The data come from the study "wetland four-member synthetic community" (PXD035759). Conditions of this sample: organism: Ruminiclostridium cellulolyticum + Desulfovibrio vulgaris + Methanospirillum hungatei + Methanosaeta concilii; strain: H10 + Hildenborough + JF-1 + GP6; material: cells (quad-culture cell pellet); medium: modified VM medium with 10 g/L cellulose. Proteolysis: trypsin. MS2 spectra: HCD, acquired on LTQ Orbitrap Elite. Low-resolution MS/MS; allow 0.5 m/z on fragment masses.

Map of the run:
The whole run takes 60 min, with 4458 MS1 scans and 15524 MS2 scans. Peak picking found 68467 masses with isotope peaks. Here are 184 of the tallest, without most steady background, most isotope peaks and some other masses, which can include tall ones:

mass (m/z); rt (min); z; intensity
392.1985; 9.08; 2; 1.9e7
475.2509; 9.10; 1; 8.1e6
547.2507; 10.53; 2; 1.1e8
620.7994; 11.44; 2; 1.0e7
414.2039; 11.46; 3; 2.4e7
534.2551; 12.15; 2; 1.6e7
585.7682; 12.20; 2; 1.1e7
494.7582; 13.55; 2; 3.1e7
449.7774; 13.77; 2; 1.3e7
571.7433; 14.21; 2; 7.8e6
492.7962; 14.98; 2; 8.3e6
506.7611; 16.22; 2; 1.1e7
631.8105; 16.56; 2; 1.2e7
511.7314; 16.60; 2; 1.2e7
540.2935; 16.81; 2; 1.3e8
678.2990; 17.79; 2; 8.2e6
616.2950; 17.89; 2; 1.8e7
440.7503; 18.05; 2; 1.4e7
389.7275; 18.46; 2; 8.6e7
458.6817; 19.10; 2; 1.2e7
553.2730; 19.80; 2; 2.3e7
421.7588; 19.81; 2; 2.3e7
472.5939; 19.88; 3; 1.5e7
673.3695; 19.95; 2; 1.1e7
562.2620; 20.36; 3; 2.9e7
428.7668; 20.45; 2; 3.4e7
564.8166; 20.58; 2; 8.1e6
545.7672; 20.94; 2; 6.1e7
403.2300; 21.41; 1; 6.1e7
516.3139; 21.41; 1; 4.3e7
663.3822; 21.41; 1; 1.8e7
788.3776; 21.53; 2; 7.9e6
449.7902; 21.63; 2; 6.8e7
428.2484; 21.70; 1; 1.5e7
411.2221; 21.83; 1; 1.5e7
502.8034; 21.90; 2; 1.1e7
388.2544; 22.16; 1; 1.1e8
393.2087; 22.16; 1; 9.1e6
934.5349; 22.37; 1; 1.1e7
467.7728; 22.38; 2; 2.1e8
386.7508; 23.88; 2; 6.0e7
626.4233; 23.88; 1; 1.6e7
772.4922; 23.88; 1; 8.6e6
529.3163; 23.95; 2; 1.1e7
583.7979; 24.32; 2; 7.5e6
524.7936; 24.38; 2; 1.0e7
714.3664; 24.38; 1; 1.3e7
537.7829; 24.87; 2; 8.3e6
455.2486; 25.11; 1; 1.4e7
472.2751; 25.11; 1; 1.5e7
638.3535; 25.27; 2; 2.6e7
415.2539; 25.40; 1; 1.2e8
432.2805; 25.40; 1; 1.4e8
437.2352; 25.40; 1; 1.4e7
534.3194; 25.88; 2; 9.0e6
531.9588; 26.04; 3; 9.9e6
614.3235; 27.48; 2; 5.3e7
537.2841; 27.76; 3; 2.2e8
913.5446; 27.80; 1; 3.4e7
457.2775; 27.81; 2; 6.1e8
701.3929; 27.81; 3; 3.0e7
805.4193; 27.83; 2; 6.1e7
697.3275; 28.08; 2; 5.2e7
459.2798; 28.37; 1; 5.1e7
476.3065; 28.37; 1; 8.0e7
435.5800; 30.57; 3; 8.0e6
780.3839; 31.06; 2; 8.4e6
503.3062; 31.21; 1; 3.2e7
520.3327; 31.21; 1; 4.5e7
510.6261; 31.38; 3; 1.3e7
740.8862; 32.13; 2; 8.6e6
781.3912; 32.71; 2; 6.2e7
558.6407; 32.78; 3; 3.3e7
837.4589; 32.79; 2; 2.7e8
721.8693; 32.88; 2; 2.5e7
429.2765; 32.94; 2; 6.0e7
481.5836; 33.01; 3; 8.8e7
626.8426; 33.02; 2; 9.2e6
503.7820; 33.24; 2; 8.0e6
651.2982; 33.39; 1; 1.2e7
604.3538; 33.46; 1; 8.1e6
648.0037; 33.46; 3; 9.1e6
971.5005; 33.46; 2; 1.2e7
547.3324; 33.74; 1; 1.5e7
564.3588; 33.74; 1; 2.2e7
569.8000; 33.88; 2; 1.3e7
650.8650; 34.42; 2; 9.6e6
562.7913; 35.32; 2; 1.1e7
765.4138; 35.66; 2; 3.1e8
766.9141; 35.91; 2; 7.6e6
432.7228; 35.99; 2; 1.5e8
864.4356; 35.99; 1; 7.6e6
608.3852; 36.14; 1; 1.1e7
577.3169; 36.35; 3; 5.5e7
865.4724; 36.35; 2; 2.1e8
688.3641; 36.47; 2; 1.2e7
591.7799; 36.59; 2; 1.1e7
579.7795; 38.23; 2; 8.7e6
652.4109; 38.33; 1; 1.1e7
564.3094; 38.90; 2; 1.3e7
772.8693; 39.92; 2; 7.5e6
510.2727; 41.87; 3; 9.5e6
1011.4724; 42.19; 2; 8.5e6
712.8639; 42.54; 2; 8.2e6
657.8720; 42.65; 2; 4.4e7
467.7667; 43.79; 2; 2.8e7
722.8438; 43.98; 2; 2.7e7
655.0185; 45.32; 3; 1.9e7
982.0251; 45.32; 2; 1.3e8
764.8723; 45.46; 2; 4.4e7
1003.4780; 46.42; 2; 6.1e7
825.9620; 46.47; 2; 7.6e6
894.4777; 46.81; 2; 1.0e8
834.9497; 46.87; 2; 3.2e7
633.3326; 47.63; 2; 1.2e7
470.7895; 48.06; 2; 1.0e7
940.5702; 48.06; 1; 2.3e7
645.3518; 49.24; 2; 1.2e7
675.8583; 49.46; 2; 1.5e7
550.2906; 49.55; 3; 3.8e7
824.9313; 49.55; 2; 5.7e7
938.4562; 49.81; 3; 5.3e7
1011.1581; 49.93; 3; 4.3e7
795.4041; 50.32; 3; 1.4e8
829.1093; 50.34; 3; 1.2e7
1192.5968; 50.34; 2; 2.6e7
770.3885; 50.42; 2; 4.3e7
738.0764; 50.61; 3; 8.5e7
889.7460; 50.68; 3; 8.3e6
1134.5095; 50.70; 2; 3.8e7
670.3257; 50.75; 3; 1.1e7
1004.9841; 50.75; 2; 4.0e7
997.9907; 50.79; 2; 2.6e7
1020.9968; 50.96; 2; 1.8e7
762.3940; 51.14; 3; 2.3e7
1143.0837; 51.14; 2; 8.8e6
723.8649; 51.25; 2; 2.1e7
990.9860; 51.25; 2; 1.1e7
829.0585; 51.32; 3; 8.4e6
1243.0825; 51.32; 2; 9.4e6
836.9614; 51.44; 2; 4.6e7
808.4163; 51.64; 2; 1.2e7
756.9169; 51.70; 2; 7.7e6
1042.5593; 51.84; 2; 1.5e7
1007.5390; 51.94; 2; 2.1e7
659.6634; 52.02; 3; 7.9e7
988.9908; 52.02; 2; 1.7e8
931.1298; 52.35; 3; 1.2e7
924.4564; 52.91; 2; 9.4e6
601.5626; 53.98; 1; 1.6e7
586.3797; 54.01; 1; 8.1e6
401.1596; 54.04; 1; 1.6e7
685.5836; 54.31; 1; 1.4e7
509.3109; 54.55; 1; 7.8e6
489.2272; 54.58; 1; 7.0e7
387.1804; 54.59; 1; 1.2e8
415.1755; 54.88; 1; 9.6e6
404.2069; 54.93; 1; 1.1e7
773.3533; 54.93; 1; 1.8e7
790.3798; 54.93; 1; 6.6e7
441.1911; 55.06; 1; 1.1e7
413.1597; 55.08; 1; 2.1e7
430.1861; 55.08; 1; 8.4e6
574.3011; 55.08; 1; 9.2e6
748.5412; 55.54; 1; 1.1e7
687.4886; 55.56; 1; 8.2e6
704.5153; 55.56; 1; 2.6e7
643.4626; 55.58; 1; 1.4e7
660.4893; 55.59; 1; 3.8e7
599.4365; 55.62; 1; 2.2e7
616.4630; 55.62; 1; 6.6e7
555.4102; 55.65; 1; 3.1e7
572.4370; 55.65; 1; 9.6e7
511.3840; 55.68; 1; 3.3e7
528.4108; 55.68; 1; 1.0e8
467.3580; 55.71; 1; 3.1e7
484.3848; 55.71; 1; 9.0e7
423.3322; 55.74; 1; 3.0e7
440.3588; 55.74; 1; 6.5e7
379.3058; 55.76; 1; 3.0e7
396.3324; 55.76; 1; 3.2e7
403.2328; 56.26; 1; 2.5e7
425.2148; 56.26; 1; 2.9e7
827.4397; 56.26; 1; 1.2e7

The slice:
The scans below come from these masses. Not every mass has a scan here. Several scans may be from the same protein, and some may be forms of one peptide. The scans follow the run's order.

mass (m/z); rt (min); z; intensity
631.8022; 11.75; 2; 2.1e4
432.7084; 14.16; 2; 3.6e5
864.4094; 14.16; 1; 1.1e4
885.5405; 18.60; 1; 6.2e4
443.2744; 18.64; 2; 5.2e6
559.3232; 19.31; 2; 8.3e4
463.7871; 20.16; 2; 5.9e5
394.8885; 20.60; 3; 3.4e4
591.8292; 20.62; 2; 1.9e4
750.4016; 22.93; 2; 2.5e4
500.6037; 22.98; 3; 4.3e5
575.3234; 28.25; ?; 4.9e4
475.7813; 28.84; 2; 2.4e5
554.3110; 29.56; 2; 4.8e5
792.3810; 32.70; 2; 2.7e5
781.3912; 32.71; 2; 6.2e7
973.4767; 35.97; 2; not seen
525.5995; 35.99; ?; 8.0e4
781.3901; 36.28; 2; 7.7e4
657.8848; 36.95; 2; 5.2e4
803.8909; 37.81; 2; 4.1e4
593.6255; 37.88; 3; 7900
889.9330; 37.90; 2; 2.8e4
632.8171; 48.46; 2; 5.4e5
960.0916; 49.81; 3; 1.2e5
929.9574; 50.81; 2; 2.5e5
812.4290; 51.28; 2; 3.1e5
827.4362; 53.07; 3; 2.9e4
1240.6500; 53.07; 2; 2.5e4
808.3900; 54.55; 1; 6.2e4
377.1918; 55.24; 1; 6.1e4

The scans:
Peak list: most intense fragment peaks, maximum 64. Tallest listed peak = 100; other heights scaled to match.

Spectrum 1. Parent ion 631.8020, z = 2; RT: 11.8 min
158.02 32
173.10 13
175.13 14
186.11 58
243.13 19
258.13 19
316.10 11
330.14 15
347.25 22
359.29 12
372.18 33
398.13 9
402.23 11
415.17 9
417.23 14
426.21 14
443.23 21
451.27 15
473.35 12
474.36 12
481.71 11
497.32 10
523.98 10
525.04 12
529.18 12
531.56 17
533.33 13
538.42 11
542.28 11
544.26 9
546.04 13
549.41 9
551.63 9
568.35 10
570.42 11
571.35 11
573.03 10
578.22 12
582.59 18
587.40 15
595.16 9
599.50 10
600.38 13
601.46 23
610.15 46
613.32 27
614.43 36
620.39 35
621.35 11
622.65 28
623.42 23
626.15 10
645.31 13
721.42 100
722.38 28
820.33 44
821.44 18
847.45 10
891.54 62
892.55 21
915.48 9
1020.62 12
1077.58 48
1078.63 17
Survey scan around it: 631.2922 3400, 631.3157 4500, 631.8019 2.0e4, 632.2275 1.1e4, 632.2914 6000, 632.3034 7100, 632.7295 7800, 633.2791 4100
Potential peptides:
  NAGEAVTSADTAR: secure
Assignments: 721.42 = y7 | 891.54 = y9 | 186.11 = b2 | 1077.58 = y11 | 820.33 = y8 | 620.39 = y6 | 372.18 = b4 | 158.02 = a2 | 722.38 = y7 M+1 | 347.25 = y3 | 443.23 = b5 | 892.55 = y9 M+1 | 243.13 = b3 | 821.44 = y8 M+1 | 1078.63 = y11 M+1 | 426.21 = b5-NH3 | 175.13 = y1 | 533.33 = y5 | 1020.62 = y10 | 542.28 = b6 | 621.35 = y6 M+1 | 415.17 = a5

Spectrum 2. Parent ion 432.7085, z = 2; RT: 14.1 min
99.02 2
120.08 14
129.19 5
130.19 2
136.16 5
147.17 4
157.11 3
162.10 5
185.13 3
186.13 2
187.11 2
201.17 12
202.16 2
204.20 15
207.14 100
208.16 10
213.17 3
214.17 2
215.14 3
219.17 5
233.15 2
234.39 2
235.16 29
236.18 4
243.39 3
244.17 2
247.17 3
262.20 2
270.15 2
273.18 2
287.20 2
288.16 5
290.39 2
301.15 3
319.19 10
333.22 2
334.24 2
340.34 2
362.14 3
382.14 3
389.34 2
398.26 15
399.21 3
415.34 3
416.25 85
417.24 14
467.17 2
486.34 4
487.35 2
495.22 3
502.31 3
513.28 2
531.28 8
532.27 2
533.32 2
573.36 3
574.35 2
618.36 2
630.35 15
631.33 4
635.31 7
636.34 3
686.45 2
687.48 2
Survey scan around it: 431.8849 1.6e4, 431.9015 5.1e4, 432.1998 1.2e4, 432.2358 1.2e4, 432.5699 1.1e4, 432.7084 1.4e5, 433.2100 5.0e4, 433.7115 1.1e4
Potential peptides:
  SFVDPN(+0.98)GK: secure
Assignments: 207.14 = a2 | 416.25 = y4 | 235.16 = b2 | 398.26 = y4-H2O | 204.20 = y2 | 630.35 = y6 | 417.24 = y4 M+1 | 120.08 = immonium F | 319.19 = y3 | 531.28 = y5 | 129.19 = y1-H2O | 631.33 = y6 M+1 | 147.17 = y1 | 301.15 = y3-H2O | 532.27 = y5 M+1

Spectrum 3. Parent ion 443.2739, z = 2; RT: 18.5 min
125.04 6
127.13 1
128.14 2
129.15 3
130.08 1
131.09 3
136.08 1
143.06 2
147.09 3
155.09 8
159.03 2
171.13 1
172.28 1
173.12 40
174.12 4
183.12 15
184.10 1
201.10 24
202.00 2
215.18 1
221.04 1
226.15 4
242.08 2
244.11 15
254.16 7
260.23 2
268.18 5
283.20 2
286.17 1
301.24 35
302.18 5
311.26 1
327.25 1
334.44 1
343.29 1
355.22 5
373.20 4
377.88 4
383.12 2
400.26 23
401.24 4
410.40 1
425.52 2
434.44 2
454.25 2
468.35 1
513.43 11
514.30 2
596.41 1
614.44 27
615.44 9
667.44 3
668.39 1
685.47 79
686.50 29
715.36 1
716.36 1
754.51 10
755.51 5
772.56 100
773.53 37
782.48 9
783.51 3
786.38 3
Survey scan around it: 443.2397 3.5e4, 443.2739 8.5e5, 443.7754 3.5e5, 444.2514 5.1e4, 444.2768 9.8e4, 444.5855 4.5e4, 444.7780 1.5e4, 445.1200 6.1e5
Potential peptides:
  LSATIVGPK: secure
Assignments: 772.56 = y8 | 685.47 = y7 | 173.12 = a2 | 773.53 = y8 M+1 | 301.24 = y3 | 686.50 = y7 M+1 | 614.44 = y6 | 201.10 = b2 | 400.26 = y4 | 183.12 = b2-H2O | 244.11 = y2 or a3 | 513.43 = y5 | 754.51 = y8-H2O | 615.44 = y6 M+1 | 254.16 = b3-H2O | 355.22 = b4-H2O | 373.20 = b4 | 401.24 = y4 M+1 | 226.15 = y2-H2O | 667.44 = y7-H2O | 147.09 = y1 | 129.15 = y1-H2O | 434.44 = precursor-H2O++ | 283.20 = y3-H2O | 514.30 = y5 M+1

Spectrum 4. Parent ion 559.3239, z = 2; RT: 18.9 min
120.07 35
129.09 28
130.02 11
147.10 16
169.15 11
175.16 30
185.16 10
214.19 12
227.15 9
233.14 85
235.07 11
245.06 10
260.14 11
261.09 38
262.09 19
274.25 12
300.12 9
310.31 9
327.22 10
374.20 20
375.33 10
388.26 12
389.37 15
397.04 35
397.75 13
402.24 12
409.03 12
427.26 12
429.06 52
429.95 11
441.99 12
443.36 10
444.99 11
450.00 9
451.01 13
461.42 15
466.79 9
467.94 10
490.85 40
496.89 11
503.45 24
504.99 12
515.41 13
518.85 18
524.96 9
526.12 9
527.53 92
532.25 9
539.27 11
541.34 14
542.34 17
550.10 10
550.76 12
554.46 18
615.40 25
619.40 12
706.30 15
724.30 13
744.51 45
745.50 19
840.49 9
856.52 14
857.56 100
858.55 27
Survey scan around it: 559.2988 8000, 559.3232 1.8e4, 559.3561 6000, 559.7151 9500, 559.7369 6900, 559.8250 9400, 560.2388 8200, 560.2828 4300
Potential peptides:
  M(+15.99)ILENVKVR: secure
Assignments: 857.56 = y7 | 233.14 = a2 | 744.51 = y6 | 261.09 = b2 | 120.07 = a1 | 175.16 = y1 | 858.55 = y7 M+1 | 615.40 = y5 | 374.20 = b3 | 745.50 = y6 M+1 | 274.25 = y2 | 402.24 = y3 | 840.49 = y7-NH3

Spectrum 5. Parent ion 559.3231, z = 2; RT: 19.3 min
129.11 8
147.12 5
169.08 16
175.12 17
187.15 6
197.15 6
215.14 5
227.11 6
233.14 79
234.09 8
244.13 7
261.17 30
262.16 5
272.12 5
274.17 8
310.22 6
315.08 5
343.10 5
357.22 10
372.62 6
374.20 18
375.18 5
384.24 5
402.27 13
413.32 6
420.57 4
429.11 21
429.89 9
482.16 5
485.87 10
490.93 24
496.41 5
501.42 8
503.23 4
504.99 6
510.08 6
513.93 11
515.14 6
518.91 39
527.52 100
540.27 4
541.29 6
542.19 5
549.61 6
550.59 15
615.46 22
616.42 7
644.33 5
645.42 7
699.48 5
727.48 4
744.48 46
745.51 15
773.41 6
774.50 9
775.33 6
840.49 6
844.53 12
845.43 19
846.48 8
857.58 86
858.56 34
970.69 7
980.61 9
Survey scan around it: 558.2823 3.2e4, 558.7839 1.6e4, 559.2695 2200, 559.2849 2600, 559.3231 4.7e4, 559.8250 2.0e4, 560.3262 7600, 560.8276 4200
Same precursor as scan 4 and at about the same time. Shared peaks include that scan's b2, b3, y1, y2, y3, y5, y6 and y7.
Potential peptides:
  M(+15.99)ILENVKVR: secure
Assignments: 857.58 = y7 | 233.14 = a2 | 744.48 = y6 | 858.56 = y7 M+1 | 261.17 = b2 | 615.46 = y5 | 374.20 = b3 | 175.12 = y1 | 745.51 = y6 M+1 | 550.59 = precursor-H2O++ | 402.27 = y3 | 844.53 = b7 | 357.22 = b3-NH3 | 485.87 = y8++ | 274.17 = y2 | 501.42 = y4 | 970.69 = y8 | 616.42 = y5 M+1 | 840.49 = y7-NH3 | 384.24 = y3-H2O | 375.18 = b3 M+1 | 727.48 = y6-NH3 | 503.23 = b4

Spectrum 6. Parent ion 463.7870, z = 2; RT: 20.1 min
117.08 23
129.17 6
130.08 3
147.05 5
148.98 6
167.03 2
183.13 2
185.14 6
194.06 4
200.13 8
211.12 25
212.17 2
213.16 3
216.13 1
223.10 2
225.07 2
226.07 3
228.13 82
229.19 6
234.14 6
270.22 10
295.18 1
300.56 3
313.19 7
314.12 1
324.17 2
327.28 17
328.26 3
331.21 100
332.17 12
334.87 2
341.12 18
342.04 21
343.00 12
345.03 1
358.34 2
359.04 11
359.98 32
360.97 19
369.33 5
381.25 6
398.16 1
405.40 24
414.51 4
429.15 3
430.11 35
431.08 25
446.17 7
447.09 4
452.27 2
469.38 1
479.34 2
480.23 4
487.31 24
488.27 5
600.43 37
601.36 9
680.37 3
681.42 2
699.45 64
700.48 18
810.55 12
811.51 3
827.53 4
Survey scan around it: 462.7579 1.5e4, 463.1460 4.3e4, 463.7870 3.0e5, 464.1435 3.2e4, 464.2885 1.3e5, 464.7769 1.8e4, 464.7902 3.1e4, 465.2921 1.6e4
Potential peptides:
  VQVIGVPSK: secure
Assignments: 331.21 = y3 | 228.13 = b2 | 699.45 = y7 | 600.43 = y6 | 430.11 = y4 | 211.12 = b2-NH3 | 405.40 = y8-H2O++ | 487.31 = y5 | 700.48 = y7 M+1 | 327.28 = b3 | 810.55 = y8-NH3 | 601.36 = y6 M+1 | 200.13 = a2 | 313.19 = y3-H2O | 234.14 = y2 | 129.17 = y1-H2O | 488.27 = y5 M+1 | 147.05 = y1 | 480.23 = b5-NH3 | 827.53 = y8 | 811.51 = y8-NH3 M+1 | 479.34 = b5-H2O

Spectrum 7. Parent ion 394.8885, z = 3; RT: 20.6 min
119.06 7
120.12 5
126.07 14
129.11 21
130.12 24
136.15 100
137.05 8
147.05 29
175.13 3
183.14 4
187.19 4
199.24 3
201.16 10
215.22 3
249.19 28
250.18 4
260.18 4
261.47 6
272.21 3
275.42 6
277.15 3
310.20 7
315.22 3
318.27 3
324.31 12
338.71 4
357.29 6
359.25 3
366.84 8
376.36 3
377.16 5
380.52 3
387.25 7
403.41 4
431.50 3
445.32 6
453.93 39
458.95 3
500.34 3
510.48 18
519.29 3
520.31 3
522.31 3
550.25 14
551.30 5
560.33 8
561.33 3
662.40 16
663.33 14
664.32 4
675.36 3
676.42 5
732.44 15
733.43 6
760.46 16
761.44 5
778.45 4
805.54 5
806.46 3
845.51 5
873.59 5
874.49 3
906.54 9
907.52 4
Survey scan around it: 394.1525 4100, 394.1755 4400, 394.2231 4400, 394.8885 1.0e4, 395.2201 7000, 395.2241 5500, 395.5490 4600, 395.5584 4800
Potential peptides:
  YITERYPLK: secure
Assignments: 136.15 = immonium Y | 453.93 = y7++ | 147.05 = y1 | 249.19 = a2 | 130.12 = y1-NH3 | 129.11 = y1-H2O | 510.48 = y8++ | 906.54 = y7 | 357.29 = y3 | 805.54 = y6 | 676.42 = y5 | 403.41 = y6++ | 907.52 = y7 M+1 | 338.71 = y5++ | 260.18 = y2 | 277.15 = b2 | 806.46 = y6 M+1

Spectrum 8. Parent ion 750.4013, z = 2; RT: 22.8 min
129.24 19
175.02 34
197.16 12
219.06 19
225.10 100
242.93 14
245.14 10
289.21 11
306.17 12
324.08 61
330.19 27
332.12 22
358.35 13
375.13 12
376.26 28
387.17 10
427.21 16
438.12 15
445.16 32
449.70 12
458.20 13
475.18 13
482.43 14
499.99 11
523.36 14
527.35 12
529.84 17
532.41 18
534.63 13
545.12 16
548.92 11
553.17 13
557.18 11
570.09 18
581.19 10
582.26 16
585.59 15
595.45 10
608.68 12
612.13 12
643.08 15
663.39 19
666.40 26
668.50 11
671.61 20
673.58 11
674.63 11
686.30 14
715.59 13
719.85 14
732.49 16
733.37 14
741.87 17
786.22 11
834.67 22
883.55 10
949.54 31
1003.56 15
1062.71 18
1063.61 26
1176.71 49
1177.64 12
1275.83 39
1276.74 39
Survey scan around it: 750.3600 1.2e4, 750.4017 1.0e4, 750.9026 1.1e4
Potential peptides:
  SHVNIDYSRPAIK: secure
Assignments: 225.10 = b2 | 324.08 = b3 | 1176.71 = y10 | 1275.83 = y11 | 949.54 = y8 | 666.40 = b6 | 834.67 = y7 | 671.61 = y6 | 129.24 = y1-H2O | 1062.71 = y9 | 438.12 = b4 | 523.36 = a5 | 1177.64 = y10 M+1 | 306.17 = b3-H2O | 197.16 = a2

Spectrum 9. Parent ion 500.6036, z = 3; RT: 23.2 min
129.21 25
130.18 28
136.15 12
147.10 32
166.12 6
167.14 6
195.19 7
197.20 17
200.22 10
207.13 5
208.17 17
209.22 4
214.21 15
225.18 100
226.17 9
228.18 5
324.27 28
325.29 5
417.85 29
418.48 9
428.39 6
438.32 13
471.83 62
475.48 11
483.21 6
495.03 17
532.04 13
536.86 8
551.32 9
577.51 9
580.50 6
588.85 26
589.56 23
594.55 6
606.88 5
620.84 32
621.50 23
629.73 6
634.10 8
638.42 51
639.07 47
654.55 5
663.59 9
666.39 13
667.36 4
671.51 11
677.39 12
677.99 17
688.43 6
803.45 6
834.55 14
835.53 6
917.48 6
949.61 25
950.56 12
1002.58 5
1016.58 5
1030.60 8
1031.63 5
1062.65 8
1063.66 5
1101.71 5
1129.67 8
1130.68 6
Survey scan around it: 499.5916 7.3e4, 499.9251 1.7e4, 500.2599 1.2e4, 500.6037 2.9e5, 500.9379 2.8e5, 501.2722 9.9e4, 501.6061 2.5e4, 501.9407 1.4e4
Same neutral mass as scan 8, in a different charge state and at about the same time. Recurring here: scan 8's b2, b3, b4, b6, y6, y7, y8 and y9.
Potential peptides:
  SHVNIDYSRPAIK: secure
Assignments: 225.18 = b2 | 471.83 = y12+++ | 638.42 = y11++ | 620.84 = b11++ | 147.10 = y1 | 417.85 = y7++ | 130.18 = y1-NH3 | 324.27 = b3 | 588.85 = y10++ | 129.21 = y1-H2O | 949.61 = y8 | 197.20 = a2 | 495.03 = precursor-H2O+++ | 834.55 = y7 | 532.04 = y9++ | 438.32 = b4 | 666.39 = b6 | 677.39 = b12++ | 136.15 = immonium Y | 950.56 = y8 M+1 | 671.51 = y6 | 475.48 = y8++ | 551.32 = b5 | 1062.65 = y9 | 536.86 = b9++ | 428.39 = y4 | 835.53 = y7 M+1 | 166.12 = y3++ | 654.55 = y6-NH3 | 207.13 = b2-H2O | 1063.66 = y9 M+1 | 667.36 = b6 M+1

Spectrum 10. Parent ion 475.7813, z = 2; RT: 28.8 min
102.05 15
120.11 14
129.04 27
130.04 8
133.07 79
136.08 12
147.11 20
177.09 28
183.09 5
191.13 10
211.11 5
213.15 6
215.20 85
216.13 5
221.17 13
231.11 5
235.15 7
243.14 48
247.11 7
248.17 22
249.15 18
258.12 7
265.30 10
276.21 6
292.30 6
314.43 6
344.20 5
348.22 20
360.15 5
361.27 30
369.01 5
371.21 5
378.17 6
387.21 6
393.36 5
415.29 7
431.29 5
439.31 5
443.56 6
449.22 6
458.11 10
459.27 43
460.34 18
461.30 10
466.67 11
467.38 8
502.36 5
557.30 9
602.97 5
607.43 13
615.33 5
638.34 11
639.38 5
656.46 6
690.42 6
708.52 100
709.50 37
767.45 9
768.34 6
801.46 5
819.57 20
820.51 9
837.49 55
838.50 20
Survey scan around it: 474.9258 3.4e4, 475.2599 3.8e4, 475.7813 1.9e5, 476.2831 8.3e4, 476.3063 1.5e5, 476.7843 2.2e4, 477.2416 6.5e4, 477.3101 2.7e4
Potential peptides:
  IETFVLTK: secure
Assignments: 708.52 = y6 | 215.20 = a2 | 837.49 = y7 | 243.14 = b2 | 709.50 = y6 M+1 | 361.27 = y3 | 129.04 = y1-H2O | 248.17 = y2 | 819.57 = y7-H2O | 147.11 = y1 | 838.50 = y7 M+1 | 460.34 = y4 | 120.11 = immonium F | 607.43 = y5 | 466.67 = precursor-H2O++ | 820.51 = y7-H2O M+1 | 690.42 = y6-H2O | 231.11 = y2-NH3

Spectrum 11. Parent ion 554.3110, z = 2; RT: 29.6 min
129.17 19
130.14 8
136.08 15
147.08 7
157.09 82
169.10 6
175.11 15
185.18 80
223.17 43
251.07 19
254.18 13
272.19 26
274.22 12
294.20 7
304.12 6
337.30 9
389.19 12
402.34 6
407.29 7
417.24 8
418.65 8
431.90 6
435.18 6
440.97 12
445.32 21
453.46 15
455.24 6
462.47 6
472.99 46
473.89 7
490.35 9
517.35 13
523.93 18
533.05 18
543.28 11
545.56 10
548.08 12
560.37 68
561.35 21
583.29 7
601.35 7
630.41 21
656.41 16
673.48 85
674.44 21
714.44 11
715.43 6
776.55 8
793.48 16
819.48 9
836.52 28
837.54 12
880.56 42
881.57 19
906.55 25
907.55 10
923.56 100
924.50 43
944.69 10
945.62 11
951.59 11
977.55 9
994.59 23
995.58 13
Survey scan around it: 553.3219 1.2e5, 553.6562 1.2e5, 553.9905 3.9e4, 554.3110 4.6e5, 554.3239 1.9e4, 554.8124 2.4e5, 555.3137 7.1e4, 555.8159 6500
Potential peptides: no confident match

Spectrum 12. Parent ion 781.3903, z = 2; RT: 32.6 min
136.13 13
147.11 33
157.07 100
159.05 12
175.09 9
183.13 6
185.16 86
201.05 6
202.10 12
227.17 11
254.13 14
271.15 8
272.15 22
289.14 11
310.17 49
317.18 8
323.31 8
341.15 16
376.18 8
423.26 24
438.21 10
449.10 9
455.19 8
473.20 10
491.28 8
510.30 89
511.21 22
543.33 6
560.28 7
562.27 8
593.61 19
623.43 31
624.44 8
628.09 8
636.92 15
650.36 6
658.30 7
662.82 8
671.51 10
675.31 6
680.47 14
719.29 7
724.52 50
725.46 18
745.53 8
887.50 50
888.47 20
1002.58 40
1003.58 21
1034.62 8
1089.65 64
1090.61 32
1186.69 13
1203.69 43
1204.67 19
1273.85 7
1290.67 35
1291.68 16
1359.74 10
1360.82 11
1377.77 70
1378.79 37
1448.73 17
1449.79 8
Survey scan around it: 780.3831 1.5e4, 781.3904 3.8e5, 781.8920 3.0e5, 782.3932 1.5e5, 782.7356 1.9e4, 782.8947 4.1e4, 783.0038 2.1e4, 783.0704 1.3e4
Potential peptides:
  LASSNSDYTISLYK: secure
Assignments: 157.07 = a2 | 510.30 = y4 | 185.16 = b2 | 1377.77 = y12 | 1089.65 = y9 | 724.52 = y6 | 887.50 = y7 | 310.17 = y2 | 1203.69 = y10 | 1002.58 = y8 | 1378.79 = y12 M+1 | 1290.67 = y11 | 147.11 = y1 | 1090.61 = y9 M+1 | 623.43 = y5 | 423.26 = y3 | 511.21 = y4 M+1 | 272.15 = b3 | 1003.58 = y8 M+1 | 888.47 = y7 M+1 | 1204.67 = y10 M+1 | 725.46 = y6 M+1 | 1448.73 = y13 | 341.15 = b4-H2O | 1291.68 = y11 M+1 | 636.92 = y11-H2O++ | 254.13 = b3-H2O | 680.47 = y12-H2O++ | 136.13 = immonium Y | 1186.69 = y10-NH3 | 1359.74 = y12-H2O | 473.20 = b5 | 1449.79 = y13 M+1 | 624.44 = y5 M+1 | 1034.62 = b10-H2O | 455.19 = b5-H2O | 658.30 = b7-NH3 | 560.28 = b6 | 675.31 = b7 | 543.33 = b6-NH3

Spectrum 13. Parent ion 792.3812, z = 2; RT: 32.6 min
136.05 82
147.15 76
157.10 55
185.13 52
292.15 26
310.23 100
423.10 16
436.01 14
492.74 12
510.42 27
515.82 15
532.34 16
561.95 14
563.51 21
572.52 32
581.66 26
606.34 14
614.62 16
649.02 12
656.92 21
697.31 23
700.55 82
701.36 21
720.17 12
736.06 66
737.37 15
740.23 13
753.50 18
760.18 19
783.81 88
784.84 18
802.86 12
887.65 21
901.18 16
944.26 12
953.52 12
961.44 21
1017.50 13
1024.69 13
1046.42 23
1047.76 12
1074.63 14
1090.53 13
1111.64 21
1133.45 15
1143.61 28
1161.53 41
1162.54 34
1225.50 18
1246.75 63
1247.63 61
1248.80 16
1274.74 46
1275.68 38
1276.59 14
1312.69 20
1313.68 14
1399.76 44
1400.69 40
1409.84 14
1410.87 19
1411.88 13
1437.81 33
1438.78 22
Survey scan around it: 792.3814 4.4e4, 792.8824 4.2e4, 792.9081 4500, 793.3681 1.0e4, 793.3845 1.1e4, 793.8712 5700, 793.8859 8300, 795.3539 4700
Compared with scan 12, this peptide measures about 21.98 Da heavier. Shared peaks include scan 12's b2, y1, y2, y3, y4 and y7. Moved by the same mass: that scan's b7 to 697.31, y8 to 1024.69, y9 to 1111.64, y10 to 1225.50, y11 to 1312.69.
Potential peptides:
  LASSNSDYTISLYK with a sodium ion in place of a proton (+21.982 Da) (unlocalised): probable
Assignments: 310.23 = y2 | 783.81 = precursor-H2O++ | 136.05 = immonium Y | 700.55 = y12++ | 147.15 = y1 | 736.06 = y13++ | 157.10 = a2 | 185.13 = b2 | 1274.74 = b12 | 1399.76 = y12 | 1161.53 = b11 | 1400.69 = y12 M+1 | 1275.68 = b12 M+1 | 1162.54 = b11 M+1 | 1437.81 = b13 | 1143.61 = b11-H2O | 510.42 = y4 | 292.15 = y2-H2O | 697.31 = b7 | 1438.78 = b13 M+1 | 961.44 = b9 | 887.65 = y7 | 1111.64 = y9 | 656.92 = y11++ | 1312.69 = y11 | 1225.50 = y10 | 423.10 = y3 | 532.34 = a6 | 1313.68 = y11 M+1 | 606.34 = y5-NH3 | 1074.63 = b10 | 1024.69 = y8 | 944.26 = b9-NH3

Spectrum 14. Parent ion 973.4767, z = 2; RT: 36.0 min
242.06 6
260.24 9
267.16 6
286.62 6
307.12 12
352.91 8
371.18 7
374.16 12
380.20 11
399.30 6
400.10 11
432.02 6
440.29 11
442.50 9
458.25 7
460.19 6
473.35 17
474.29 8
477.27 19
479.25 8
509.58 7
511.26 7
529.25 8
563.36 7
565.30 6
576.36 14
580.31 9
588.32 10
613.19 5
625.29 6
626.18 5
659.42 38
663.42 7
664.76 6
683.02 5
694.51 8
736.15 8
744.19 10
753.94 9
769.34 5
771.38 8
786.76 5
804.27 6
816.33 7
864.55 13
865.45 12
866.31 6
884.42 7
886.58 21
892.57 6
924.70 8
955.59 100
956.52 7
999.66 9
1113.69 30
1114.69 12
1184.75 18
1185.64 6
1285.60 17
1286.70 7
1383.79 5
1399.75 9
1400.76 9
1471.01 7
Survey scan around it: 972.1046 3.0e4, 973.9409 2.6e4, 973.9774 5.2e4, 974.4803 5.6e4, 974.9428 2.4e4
Potential peptides:
  ESGDSANTANINIADVNIK: secure
Assignments: 659.42 = y6 | 1113.69 = y10 | 886.58 = y8 | 1184.75 = y11 | 473.35 = y4 | 1285.60 = y12 | 374.16 = y3 | 1114.69 = y10 M+1 | 744.19 = b8-H2O | 588.32 = y5 | 260.24 = y2 | 1400.76 = y13 M+1 | 999.66 = y9 | 1399.75 = y13 | 736.15 = y14++ | 529.25 = b6-H2O | 816.33 = b9-NH3 | 458.25 = b5-H2O | 371.18 = b4-H2O | 1286.70 = y12 M+1 | 1185.64 = y11 M+1

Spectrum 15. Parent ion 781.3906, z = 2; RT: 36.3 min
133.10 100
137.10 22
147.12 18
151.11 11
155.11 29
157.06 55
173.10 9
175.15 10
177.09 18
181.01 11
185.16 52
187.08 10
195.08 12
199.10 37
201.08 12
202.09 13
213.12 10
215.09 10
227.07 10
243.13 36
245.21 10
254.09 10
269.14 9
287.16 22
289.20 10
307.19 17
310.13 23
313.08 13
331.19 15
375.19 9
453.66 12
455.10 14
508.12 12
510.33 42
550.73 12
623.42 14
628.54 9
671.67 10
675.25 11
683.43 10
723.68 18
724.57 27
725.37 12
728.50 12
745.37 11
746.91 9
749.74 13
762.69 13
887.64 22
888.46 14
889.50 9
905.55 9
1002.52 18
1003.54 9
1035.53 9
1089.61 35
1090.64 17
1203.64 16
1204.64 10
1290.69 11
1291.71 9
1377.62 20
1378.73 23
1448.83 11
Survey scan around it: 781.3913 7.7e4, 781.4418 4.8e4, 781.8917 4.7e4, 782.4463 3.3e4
The same precursor as scan 12, but 4 min later. Shared peaks include that scan's y6, y7, y8, y9, y10, y11, y12 and y13.
Potential peptides:
  LASSNSDYTISLYK: secure
Assignments: 157.06 = a2 | 185.16 = b2 | 510.33 = y4 | 1089.61 = y9 | 724.57 = y6 | 310.13 = y2 | 887.64 = y7 | 1377.62 = y12 | 1002.52 = y8 | 147.12 = y1 | 1090.64 = y9 M+1 | 1203.64 = y10 | 331.19 = a4 | 888.46 = y7 M+1 | 623.42 = y5 | 675.25 = b7 | 1448.83 = y13 | 1290.69 = y11 | 1204.64 = y10 M+1 | 254.09 = b3-H2O | 1291.71 = y11 M+1 | 1035.53 = b10-NH3 | 1003.54 = y8 M+1

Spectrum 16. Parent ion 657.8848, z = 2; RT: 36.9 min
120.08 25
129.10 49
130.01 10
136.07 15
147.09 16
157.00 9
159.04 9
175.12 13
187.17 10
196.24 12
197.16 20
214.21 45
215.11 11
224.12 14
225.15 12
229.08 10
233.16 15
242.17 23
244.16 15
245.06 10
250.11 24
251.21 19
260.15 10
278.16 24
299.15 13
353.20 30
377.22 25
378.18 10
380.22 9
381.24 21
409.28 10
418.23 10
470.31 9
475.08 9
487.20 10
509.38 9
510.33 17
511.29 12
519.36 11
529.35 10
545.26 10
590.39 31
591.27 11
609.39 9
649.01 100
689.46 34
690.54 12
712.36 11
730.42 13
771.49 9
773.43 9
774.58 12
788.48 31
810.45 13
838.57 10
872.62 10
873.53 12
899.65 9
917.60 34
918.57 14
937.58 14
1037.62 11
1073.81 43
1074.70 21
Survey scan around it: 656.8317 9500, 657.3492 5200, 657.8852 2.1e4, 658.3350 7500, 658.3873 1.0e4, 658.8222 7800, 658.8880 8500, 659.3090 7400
Potential peptides:
  QLGVEVVATSALK: secure
Assignments: 649.01 = precursor-H2O++ | 129.10 = y1-H2O | 214.21 = a2 | 1073.81 = y11 | 917.60 = y9 | 689.46 = y7 | 590.39 = y6 | 788.48 = y8 | 242.17 = b2 | 381.24 = b4-NH3 | 1074.70 = y11 M+1 | 510.33 = b5-NH3 | 147.09 = y1 | 918.57 = y9 M+1 | 224.12 = b2-H2O | 299.15 = b3 | 690.54 = y7 M+1 | 519.36 = y5 | 1037.62 = b11-H2O | 591.27 = y6 M+1 | 260.15 = y2 | 418.23 = y4 | 609.39 = b6-NH3 | 380.22 = b4-H2O | 771.49 = y8-NH3

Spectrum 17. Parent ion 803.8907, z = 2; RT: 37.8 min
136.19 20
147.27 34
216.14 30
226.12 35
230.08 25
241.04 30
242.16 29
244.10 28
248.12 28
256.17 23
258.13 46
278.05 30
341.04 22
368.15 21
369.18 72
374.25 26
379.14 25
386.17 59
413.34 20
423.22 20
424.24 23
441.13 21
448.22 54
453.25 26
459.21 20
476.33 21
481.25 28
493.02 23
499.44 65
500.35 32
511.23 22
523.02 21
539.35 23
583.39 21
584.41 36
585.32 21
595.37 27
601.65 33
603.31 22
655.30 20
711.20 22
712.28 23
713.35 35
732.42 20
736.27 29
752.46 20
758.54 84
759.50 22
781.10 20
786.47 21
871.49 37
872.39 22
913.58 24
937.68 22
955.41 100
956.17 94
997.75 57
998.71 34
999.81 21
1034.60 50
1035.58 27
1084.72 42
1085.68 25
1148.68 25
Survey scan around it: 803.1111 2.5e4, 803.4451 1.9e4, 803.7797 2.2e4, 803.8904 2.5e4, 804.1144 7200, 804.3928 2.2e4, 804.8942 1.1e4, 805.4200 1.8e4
Potential peptides:
  ENNTNYIYFTVTK: secure
Assignments: 758.54 = y6 | 448.22 = y4 | 1034.60 = y8 | 871.49 = y7 | 226.12 = b2-H2O | 147.27 = y1 | 216.14 = a2 | 736.27 = b6 | 244.10 = b2 | 248.12 = y2 | 595.37 = y5 | 1035.58 = y8 M+1 | 1148.68 = y9 | 872.39 = y7 M+1 | 341.04 = b3-NH3 | 759.50 = y6 M+1 | 441.13 = b4-H2O | 459.21 = b4 | 136.19 = immonium Y

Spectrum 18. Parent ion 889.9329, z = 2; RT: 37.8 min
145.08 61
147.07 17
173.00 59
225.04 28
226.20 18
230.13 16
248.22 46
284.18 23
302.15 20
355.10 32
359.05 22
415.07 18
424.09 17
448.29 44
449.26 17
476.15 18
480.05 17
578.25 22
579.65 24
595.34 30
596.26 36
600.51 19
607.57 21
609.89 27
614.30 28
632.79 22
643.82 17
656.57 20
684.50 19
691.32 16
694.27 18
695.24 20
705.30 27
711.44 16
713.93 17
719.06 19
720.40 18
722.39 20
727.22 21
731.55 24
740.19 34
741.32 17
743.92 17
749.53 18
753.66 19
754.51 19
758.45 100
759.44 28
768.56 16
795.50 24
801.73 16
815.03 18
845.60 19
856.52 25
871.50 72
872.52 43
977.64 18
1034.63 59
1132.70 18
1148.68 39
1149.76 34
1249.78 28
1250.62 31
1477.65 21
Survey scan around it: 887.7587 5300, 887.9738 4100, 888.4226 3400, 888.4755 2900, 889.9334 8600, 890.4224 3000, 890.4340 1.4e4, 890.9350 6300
Compared with scan 17, this peptide measures about 172.08 Da heavier. The peaks in common include that scan's y1, y2, y4, y5, y6, y7, y8 and y9.
Potential peptides:
  TAENNTNYIYFTVTK: secure
Assignments: 758.45 = y6 | 871.50 = y7 | 145.08 = a2 | 1034.63 = y8 | 173.00 = b2 | 248.22 = y2 | 448.29 = y4 | 872.52 = y7 M+1 | 1148.68 = y9 | 1149.76 = y9 M+1 | 595.34 = y5 | 614.30 = b6-NH3 | 1249.78 = y10 | 759.44 = y6 M+1 | 284.18 = b3-H2O | 1477.65 = y12 | 302.15 = b3 | 449.26 = y4 M+1 | 147.07 = y1 | 230.13 = y2-H2O

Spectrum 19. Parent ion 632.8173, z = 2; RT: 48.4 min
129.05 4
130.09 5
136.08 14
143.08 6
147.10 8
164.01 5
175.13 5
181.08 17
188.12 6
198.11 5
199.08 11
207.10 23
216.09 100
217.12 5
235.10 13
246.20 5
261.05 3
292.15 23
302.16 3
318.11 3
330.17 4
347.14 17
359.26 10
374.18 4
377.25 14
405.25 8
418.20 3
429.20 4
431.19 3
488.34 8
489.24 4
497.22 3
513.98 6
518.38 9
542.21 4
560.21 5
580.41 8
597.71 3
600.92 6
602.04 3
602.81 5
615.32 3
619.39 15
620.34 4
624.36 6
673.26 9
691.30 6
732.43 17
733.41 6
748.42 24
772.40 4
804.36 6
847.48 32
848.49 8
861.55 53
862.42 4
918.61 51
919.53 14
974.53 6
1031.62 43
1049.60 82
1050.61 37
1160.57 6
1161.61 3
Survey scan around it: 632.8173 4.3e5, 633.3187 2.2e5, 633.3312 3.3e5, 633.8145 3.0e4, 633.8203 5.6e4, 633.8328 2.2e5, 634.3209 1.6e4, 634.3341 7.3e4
Potential peptides:
  SQMADIMELVK: secure
Assignments: 216.09 = b2 | 1049.60 = y9 | 918.61 = y8 | 1050.61 = y9 M+1 | 847.48 = y7 | 732.43 = y6 | 347.14 = b3 | 619.39 = y5 | 919.53 = y8 M+1 | 199.08 = b2-NH3 | 359.26 = y3 | 147.10 = y1 | 488.34 = y4 | 848.49 = y7 M+1 | 1160.57 = y10-NH3 | 733.41 = y6 M+1 | 188.12 = a2 | 198.11 = b2-H2O | 130.09 = y1-NH3 | 246.20 = y2 | 330.17 = b3-NH3 | 129.05 = y1-H2O | 620.34 = y5 M+1 | 489.24 = y4 M+1 | 1161.61 = y10-NH3 M+1 | 418.20 = b4

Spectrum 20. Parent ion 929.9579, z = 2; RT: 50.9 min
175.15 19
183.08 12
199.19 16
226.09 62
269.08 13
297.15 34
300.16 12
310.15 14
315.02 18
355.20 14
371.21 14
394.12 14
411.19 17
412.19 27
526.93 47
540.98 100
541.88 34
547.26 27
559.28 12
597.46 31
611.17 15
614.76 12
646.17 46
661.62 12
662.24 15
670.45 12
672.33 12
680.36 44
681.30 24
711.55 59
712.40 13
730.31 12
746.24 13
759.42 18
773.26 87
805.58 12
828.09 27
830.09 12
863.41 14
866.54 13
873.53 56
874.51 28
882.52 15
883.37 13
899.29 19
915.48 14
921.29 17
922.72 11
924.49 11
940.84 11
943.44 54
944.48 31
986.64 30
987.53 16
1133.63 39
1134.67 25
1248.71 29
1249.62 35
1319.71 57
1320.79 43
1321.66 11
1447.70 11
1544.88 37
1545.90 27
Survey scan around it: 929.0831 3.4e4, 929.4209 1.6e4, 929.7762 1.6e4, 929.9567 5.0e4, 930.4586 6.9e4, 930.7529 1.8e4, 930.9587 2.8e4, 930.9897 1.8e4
Potential peptides:
  EGQPQADFINIVAWDR: secure
Assignments: 773.26 = y13++ | 1319.71 = y11 | 873.53 = y7 | 1320.79 = y11 M+1 | 1133.63 = y9 | 1544.88 = y13 | 297.15 = b3-H2O | 986.64 = y8 | 1248.71 = y10 | 874.51 = y7 M+1 | 547.26 = y4 | 412.19 = b4 | 1545.90 = y13 M+1 | 1134.67 = y9 M+1 | 175.15 = y1 | 759.42 = y6 | 921.29 = precursor-H2O++ | 987.53 = y8 M+1 | 1447.70 = y12

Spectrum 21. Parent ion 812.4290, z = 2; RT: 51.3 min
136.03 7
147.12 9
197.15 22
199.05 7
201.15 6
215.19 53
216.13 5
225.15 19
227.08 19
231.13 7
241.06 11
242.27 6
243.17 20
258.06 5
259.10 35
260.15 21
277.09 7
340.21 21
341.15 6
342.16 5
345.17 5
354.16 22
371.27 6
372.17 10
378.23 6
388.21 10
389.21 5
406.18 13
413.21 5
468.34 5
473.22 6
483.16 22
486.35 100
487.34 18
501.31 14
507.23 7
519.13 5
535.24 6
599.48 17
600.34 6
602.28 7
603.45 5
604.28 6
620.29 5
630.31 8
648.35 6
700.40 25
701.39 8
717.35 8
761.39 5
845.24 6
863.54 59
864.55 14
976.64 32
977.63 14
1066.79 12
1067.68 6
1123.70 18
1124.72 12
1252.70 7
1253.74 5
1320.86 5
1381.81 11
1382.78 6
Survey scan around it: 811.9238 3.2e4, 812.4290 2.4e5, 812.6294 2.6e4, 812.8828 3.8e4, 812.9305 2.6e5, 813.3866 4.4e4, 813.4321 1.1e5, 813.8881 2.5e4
Potential peptides:
  EIEEFLYTLPEIK: secure
Assignments: 486.35 = y4 | 863.54 = y7 | 215.19 = a2 | 976.64 = y8 | 700.40 = y6 | 483.16 = b4-H2O | 354.16 = b3-H2O | 243.17 = b2 | 225.15 = b2-H2O | 1123.70 = y9 | 487.34 = y4 M+1 | 599.48 = y5 | 977.63 = y8 M+1 | 501.31 = b4 | 864.55 = y7 M+1 | 1124.72 = y9 M+1 | 1381.81 = y11 | 372.17 = b3 | 147.12 = y1 | 630.31 = b5-H2O | 701.39 = y6 M+1 | 136.03 = immonium Y | 1252.70 = y10 | 648.35 = b5 | 1382.78 = y11 M+1 | 473.22 = a4 | 371.27 = y3-H2O | 600.34 = y5 M+1 | 1253.74 = y10 M+1 | 468.34 = y4-H2O | 620.29 = a5 | 761.39 = b6

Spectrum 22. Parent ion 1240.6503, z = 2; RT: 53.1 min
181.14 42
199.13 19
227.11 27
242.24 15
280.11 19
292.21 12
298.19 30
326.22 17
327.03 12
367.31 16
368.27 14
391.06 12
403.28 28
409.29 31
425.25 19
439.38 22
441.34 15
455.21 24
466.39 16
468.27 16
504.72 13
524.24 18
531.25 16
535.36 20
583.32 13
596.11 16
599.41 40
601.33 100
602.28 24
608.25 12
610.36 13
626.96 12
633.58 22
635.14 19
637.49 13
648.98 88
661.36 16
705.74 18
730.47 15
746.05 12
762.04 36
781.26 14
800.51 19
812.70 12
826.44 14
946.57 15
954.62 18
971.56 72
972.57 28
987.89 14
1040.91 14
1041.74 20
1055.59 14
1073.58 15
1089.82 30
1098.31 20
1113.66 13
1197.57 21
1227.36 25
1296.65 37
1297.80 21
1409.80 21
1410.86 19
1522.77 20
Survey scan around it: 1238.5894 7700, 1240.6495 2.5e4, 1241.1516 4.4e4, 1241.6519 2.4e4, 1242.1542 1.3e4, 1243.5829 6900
Potential peptides:
  VGLAQALM(+15.99)GNPEVLILDEPTVGLD: probable
Assignments: 601.33 = y6 | 971.56 = b10 | 1296.65 = b13 | 403.28 = y4 | 972.57 = b10 M+1 | 602.28 = y6 M+1 | 1409.80 = b14 | 1197.57 = b12 | 1297.80 = b13 M+1 | 1522.77 = b15 | 800.51 = b8 | 1410.86 = b14 M+1 | 954.62 = b10-NH3 | 242.24 = a3 | 730.47 = y7 | 441.34 = a5 | 583.32 = y6-H2O

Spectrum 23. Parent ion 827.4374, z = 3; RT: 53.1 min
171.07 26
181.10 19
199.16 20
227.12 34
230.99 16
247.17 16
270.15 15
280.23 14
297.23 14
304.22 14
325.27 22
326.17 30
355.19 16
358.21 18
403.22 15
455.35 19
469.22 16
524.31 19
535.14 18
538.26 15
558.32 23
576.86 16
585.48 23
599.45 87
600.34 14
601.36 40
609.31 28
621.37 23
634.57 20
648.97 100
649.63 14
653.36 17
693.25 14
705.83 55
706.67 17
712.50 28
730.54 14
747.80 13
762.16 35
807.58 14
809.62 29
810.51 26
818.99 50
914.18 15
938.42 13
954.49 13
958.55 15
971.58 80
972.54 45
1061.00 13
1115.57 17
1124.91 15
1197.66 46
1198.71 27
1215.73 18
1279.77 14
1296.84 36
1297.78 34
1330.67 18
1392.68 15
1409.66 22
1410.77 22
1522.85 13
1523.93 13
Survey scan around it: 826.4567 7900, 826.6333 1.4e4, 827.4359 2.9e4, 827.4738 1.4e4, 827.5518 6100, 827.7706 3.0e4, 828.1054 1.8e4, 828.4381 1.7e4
The same neutral mass as scan 22, in a different charge state and at about the same time. Recurring here: scan 22's b10, b12, b13, b14, b15, y4, y6 and y7.
Potential peptides:
  VGLAQALM(+15.99)GNPEVLILDEPTVGLD: secure
Assignments: 648.97 = b13++ | 599.45 = b12++ | 971.58 = b10 | 705.83 = b14++ | 1197.66 = b12 | 972.54 = b10 M+1 | 601.36 = y6 | 1296.84 = b13 | 762.16 = b15++ | 1297.78 = b13 M+1 | 809.62 = b16-H2O++ | 712.50 = y7-H2O | 1198.71 = b12 M+1 | 1409.66 = b14 | 1410.77 = b14 M+1 | 653.36 = b7 | 469.22 = b5 | 247.17 = y2 | 403.22 = y4 | 958.55 = y9 | 270.15 = b3 | 730.54 = y7 | 304.22 = y3 | 954.49 = b10-NH3 | 1523.93 = b15 M+1 | 1522.85 = b15

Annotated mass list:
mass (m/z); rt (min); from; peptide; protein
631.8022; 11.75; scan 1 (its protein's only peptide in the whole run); NAGEAVTSADTAR; Methyl-accepting chemotaxis protein (Q729Q4) (rests on one peptide)
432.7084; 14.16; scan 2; SFVDPN(+0.98)GK; Uncharacterized protein (B8I5X0)
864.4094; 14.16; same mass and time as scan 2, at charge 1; SFVDPN(+0.98)GK; Uncharacterized protein (B8I5X0)
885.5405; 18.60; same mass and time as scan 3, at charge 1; LSATIVGPK; ABC transporter related (B8I5A2)
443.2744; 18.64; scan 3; LSATIVGPK; ABC transporter related (B8I5A2)
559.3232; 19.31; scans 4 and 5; M(+15.99)ILENVKVR; Uncharacterized protein (B8I5X0)
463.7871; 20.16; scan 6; VQVIGVPSK; AMP-dependent synthetase and ligase (B8I367)
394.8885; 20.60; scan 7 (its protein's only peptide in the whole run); YITERYPLK; Alcohol dehydrogenase GroES domain protein (B8I9D2) (rests on one peptide)
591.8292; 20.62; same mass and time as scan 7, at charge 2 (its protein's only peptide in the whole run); YITERYPLK; Alcohol dehydrogenase GroES domain protein (B8I9D2) (rests on one peptide)
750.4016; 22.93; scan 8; SHVNIDYSRPAIK; Uncharacterized protein (B8I5X0)
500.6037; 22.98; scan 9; SHVNIDYSRPAIK; Uncharacterized protein (B8I5X0)
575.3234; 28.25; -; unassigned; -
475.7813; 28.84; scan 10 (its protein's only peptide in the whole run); IETFVLTK; hisZ (rests on one peptide)
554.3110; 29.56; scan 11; unassigned; -
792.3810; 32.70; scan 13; LASSNSDYTISLYK plus a sodium ion in place of a proton (+21.982 Da), site not determined; Uncharacterized protein (B8I5X0)
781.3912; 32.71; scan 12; LASSNSDYTISLYK; Uncharacterized protein (B8I5X0)
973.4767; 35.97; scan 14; ESGDSANTANINIADVNIK; Uncharacterized protein (B8I5X0)
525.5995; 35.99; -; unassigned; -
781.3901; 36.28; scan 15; LASSNSDYTISLYK; Uncharacterized protein (B8I5X0)
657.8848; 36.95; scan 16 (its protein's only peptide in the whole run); QLGVEVVATSALK; Ferrous iron transport protein B (B8I3K2) (rests on one peptide)
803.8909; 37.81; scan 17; ENNTNYIYFTVTK; Uncharacterized protein (B8I5X0)
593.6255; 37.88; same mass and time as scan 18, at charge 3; TAENNTNYIYFTVTK; Uncharacterized protein (B8I5X0)
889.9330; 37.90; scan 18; TAENNTNYIYFTVTK; Uncharacterized protein (B8I5X0)
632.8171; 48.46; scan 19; SQMADIMELVK; ABC transporter related (B8I5A2)
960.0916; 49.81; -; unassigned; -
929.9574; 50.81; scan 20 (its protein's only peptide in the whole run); EGQPQADFINIVAWDR; Single-stranded DNA-binding protein (B8I3W7) (rests on one peptide)
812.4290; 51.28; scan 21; EIEEFLYTLPEIK; AMP-dependent synthetase and ligase (B8I367)
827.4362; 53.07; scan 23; VGLAQALM(+15.99)GNPEVLILDEPTVGLD; ABC transporter related (B8I5A2)
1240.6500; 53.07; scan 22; VGLAQALM(+15.99)GNPEVLILDEPTVGLD; ABC transporter related (B8I5A2)
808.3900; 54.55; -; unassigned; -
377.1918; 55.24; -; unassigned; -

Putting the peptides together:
- Scans 2, 4, 5, 8, 9, 12, 13, 14, 15, 17 and 18: 7 peptides of Uncharacterized protein (Ccel_0402, B8I5X0). These scans cover residues 27-58, 102-116, 124-137, 255-263 and 310-317 of its 372 residues.
- Scans 3, 19, 22 and 23: 3 peptides of ABC transporter related (Ccel_0295, B8I5A2). These scans cover residues 111-121, 141-164 and 228-236 of its 315 residues.
- Scans 6 and 21: 2 peptides of AMP-dependent synthetase and ligase (Ccel_1862, B8I367). These scans cover residues 454-466 and 468-476 of its 554 residues.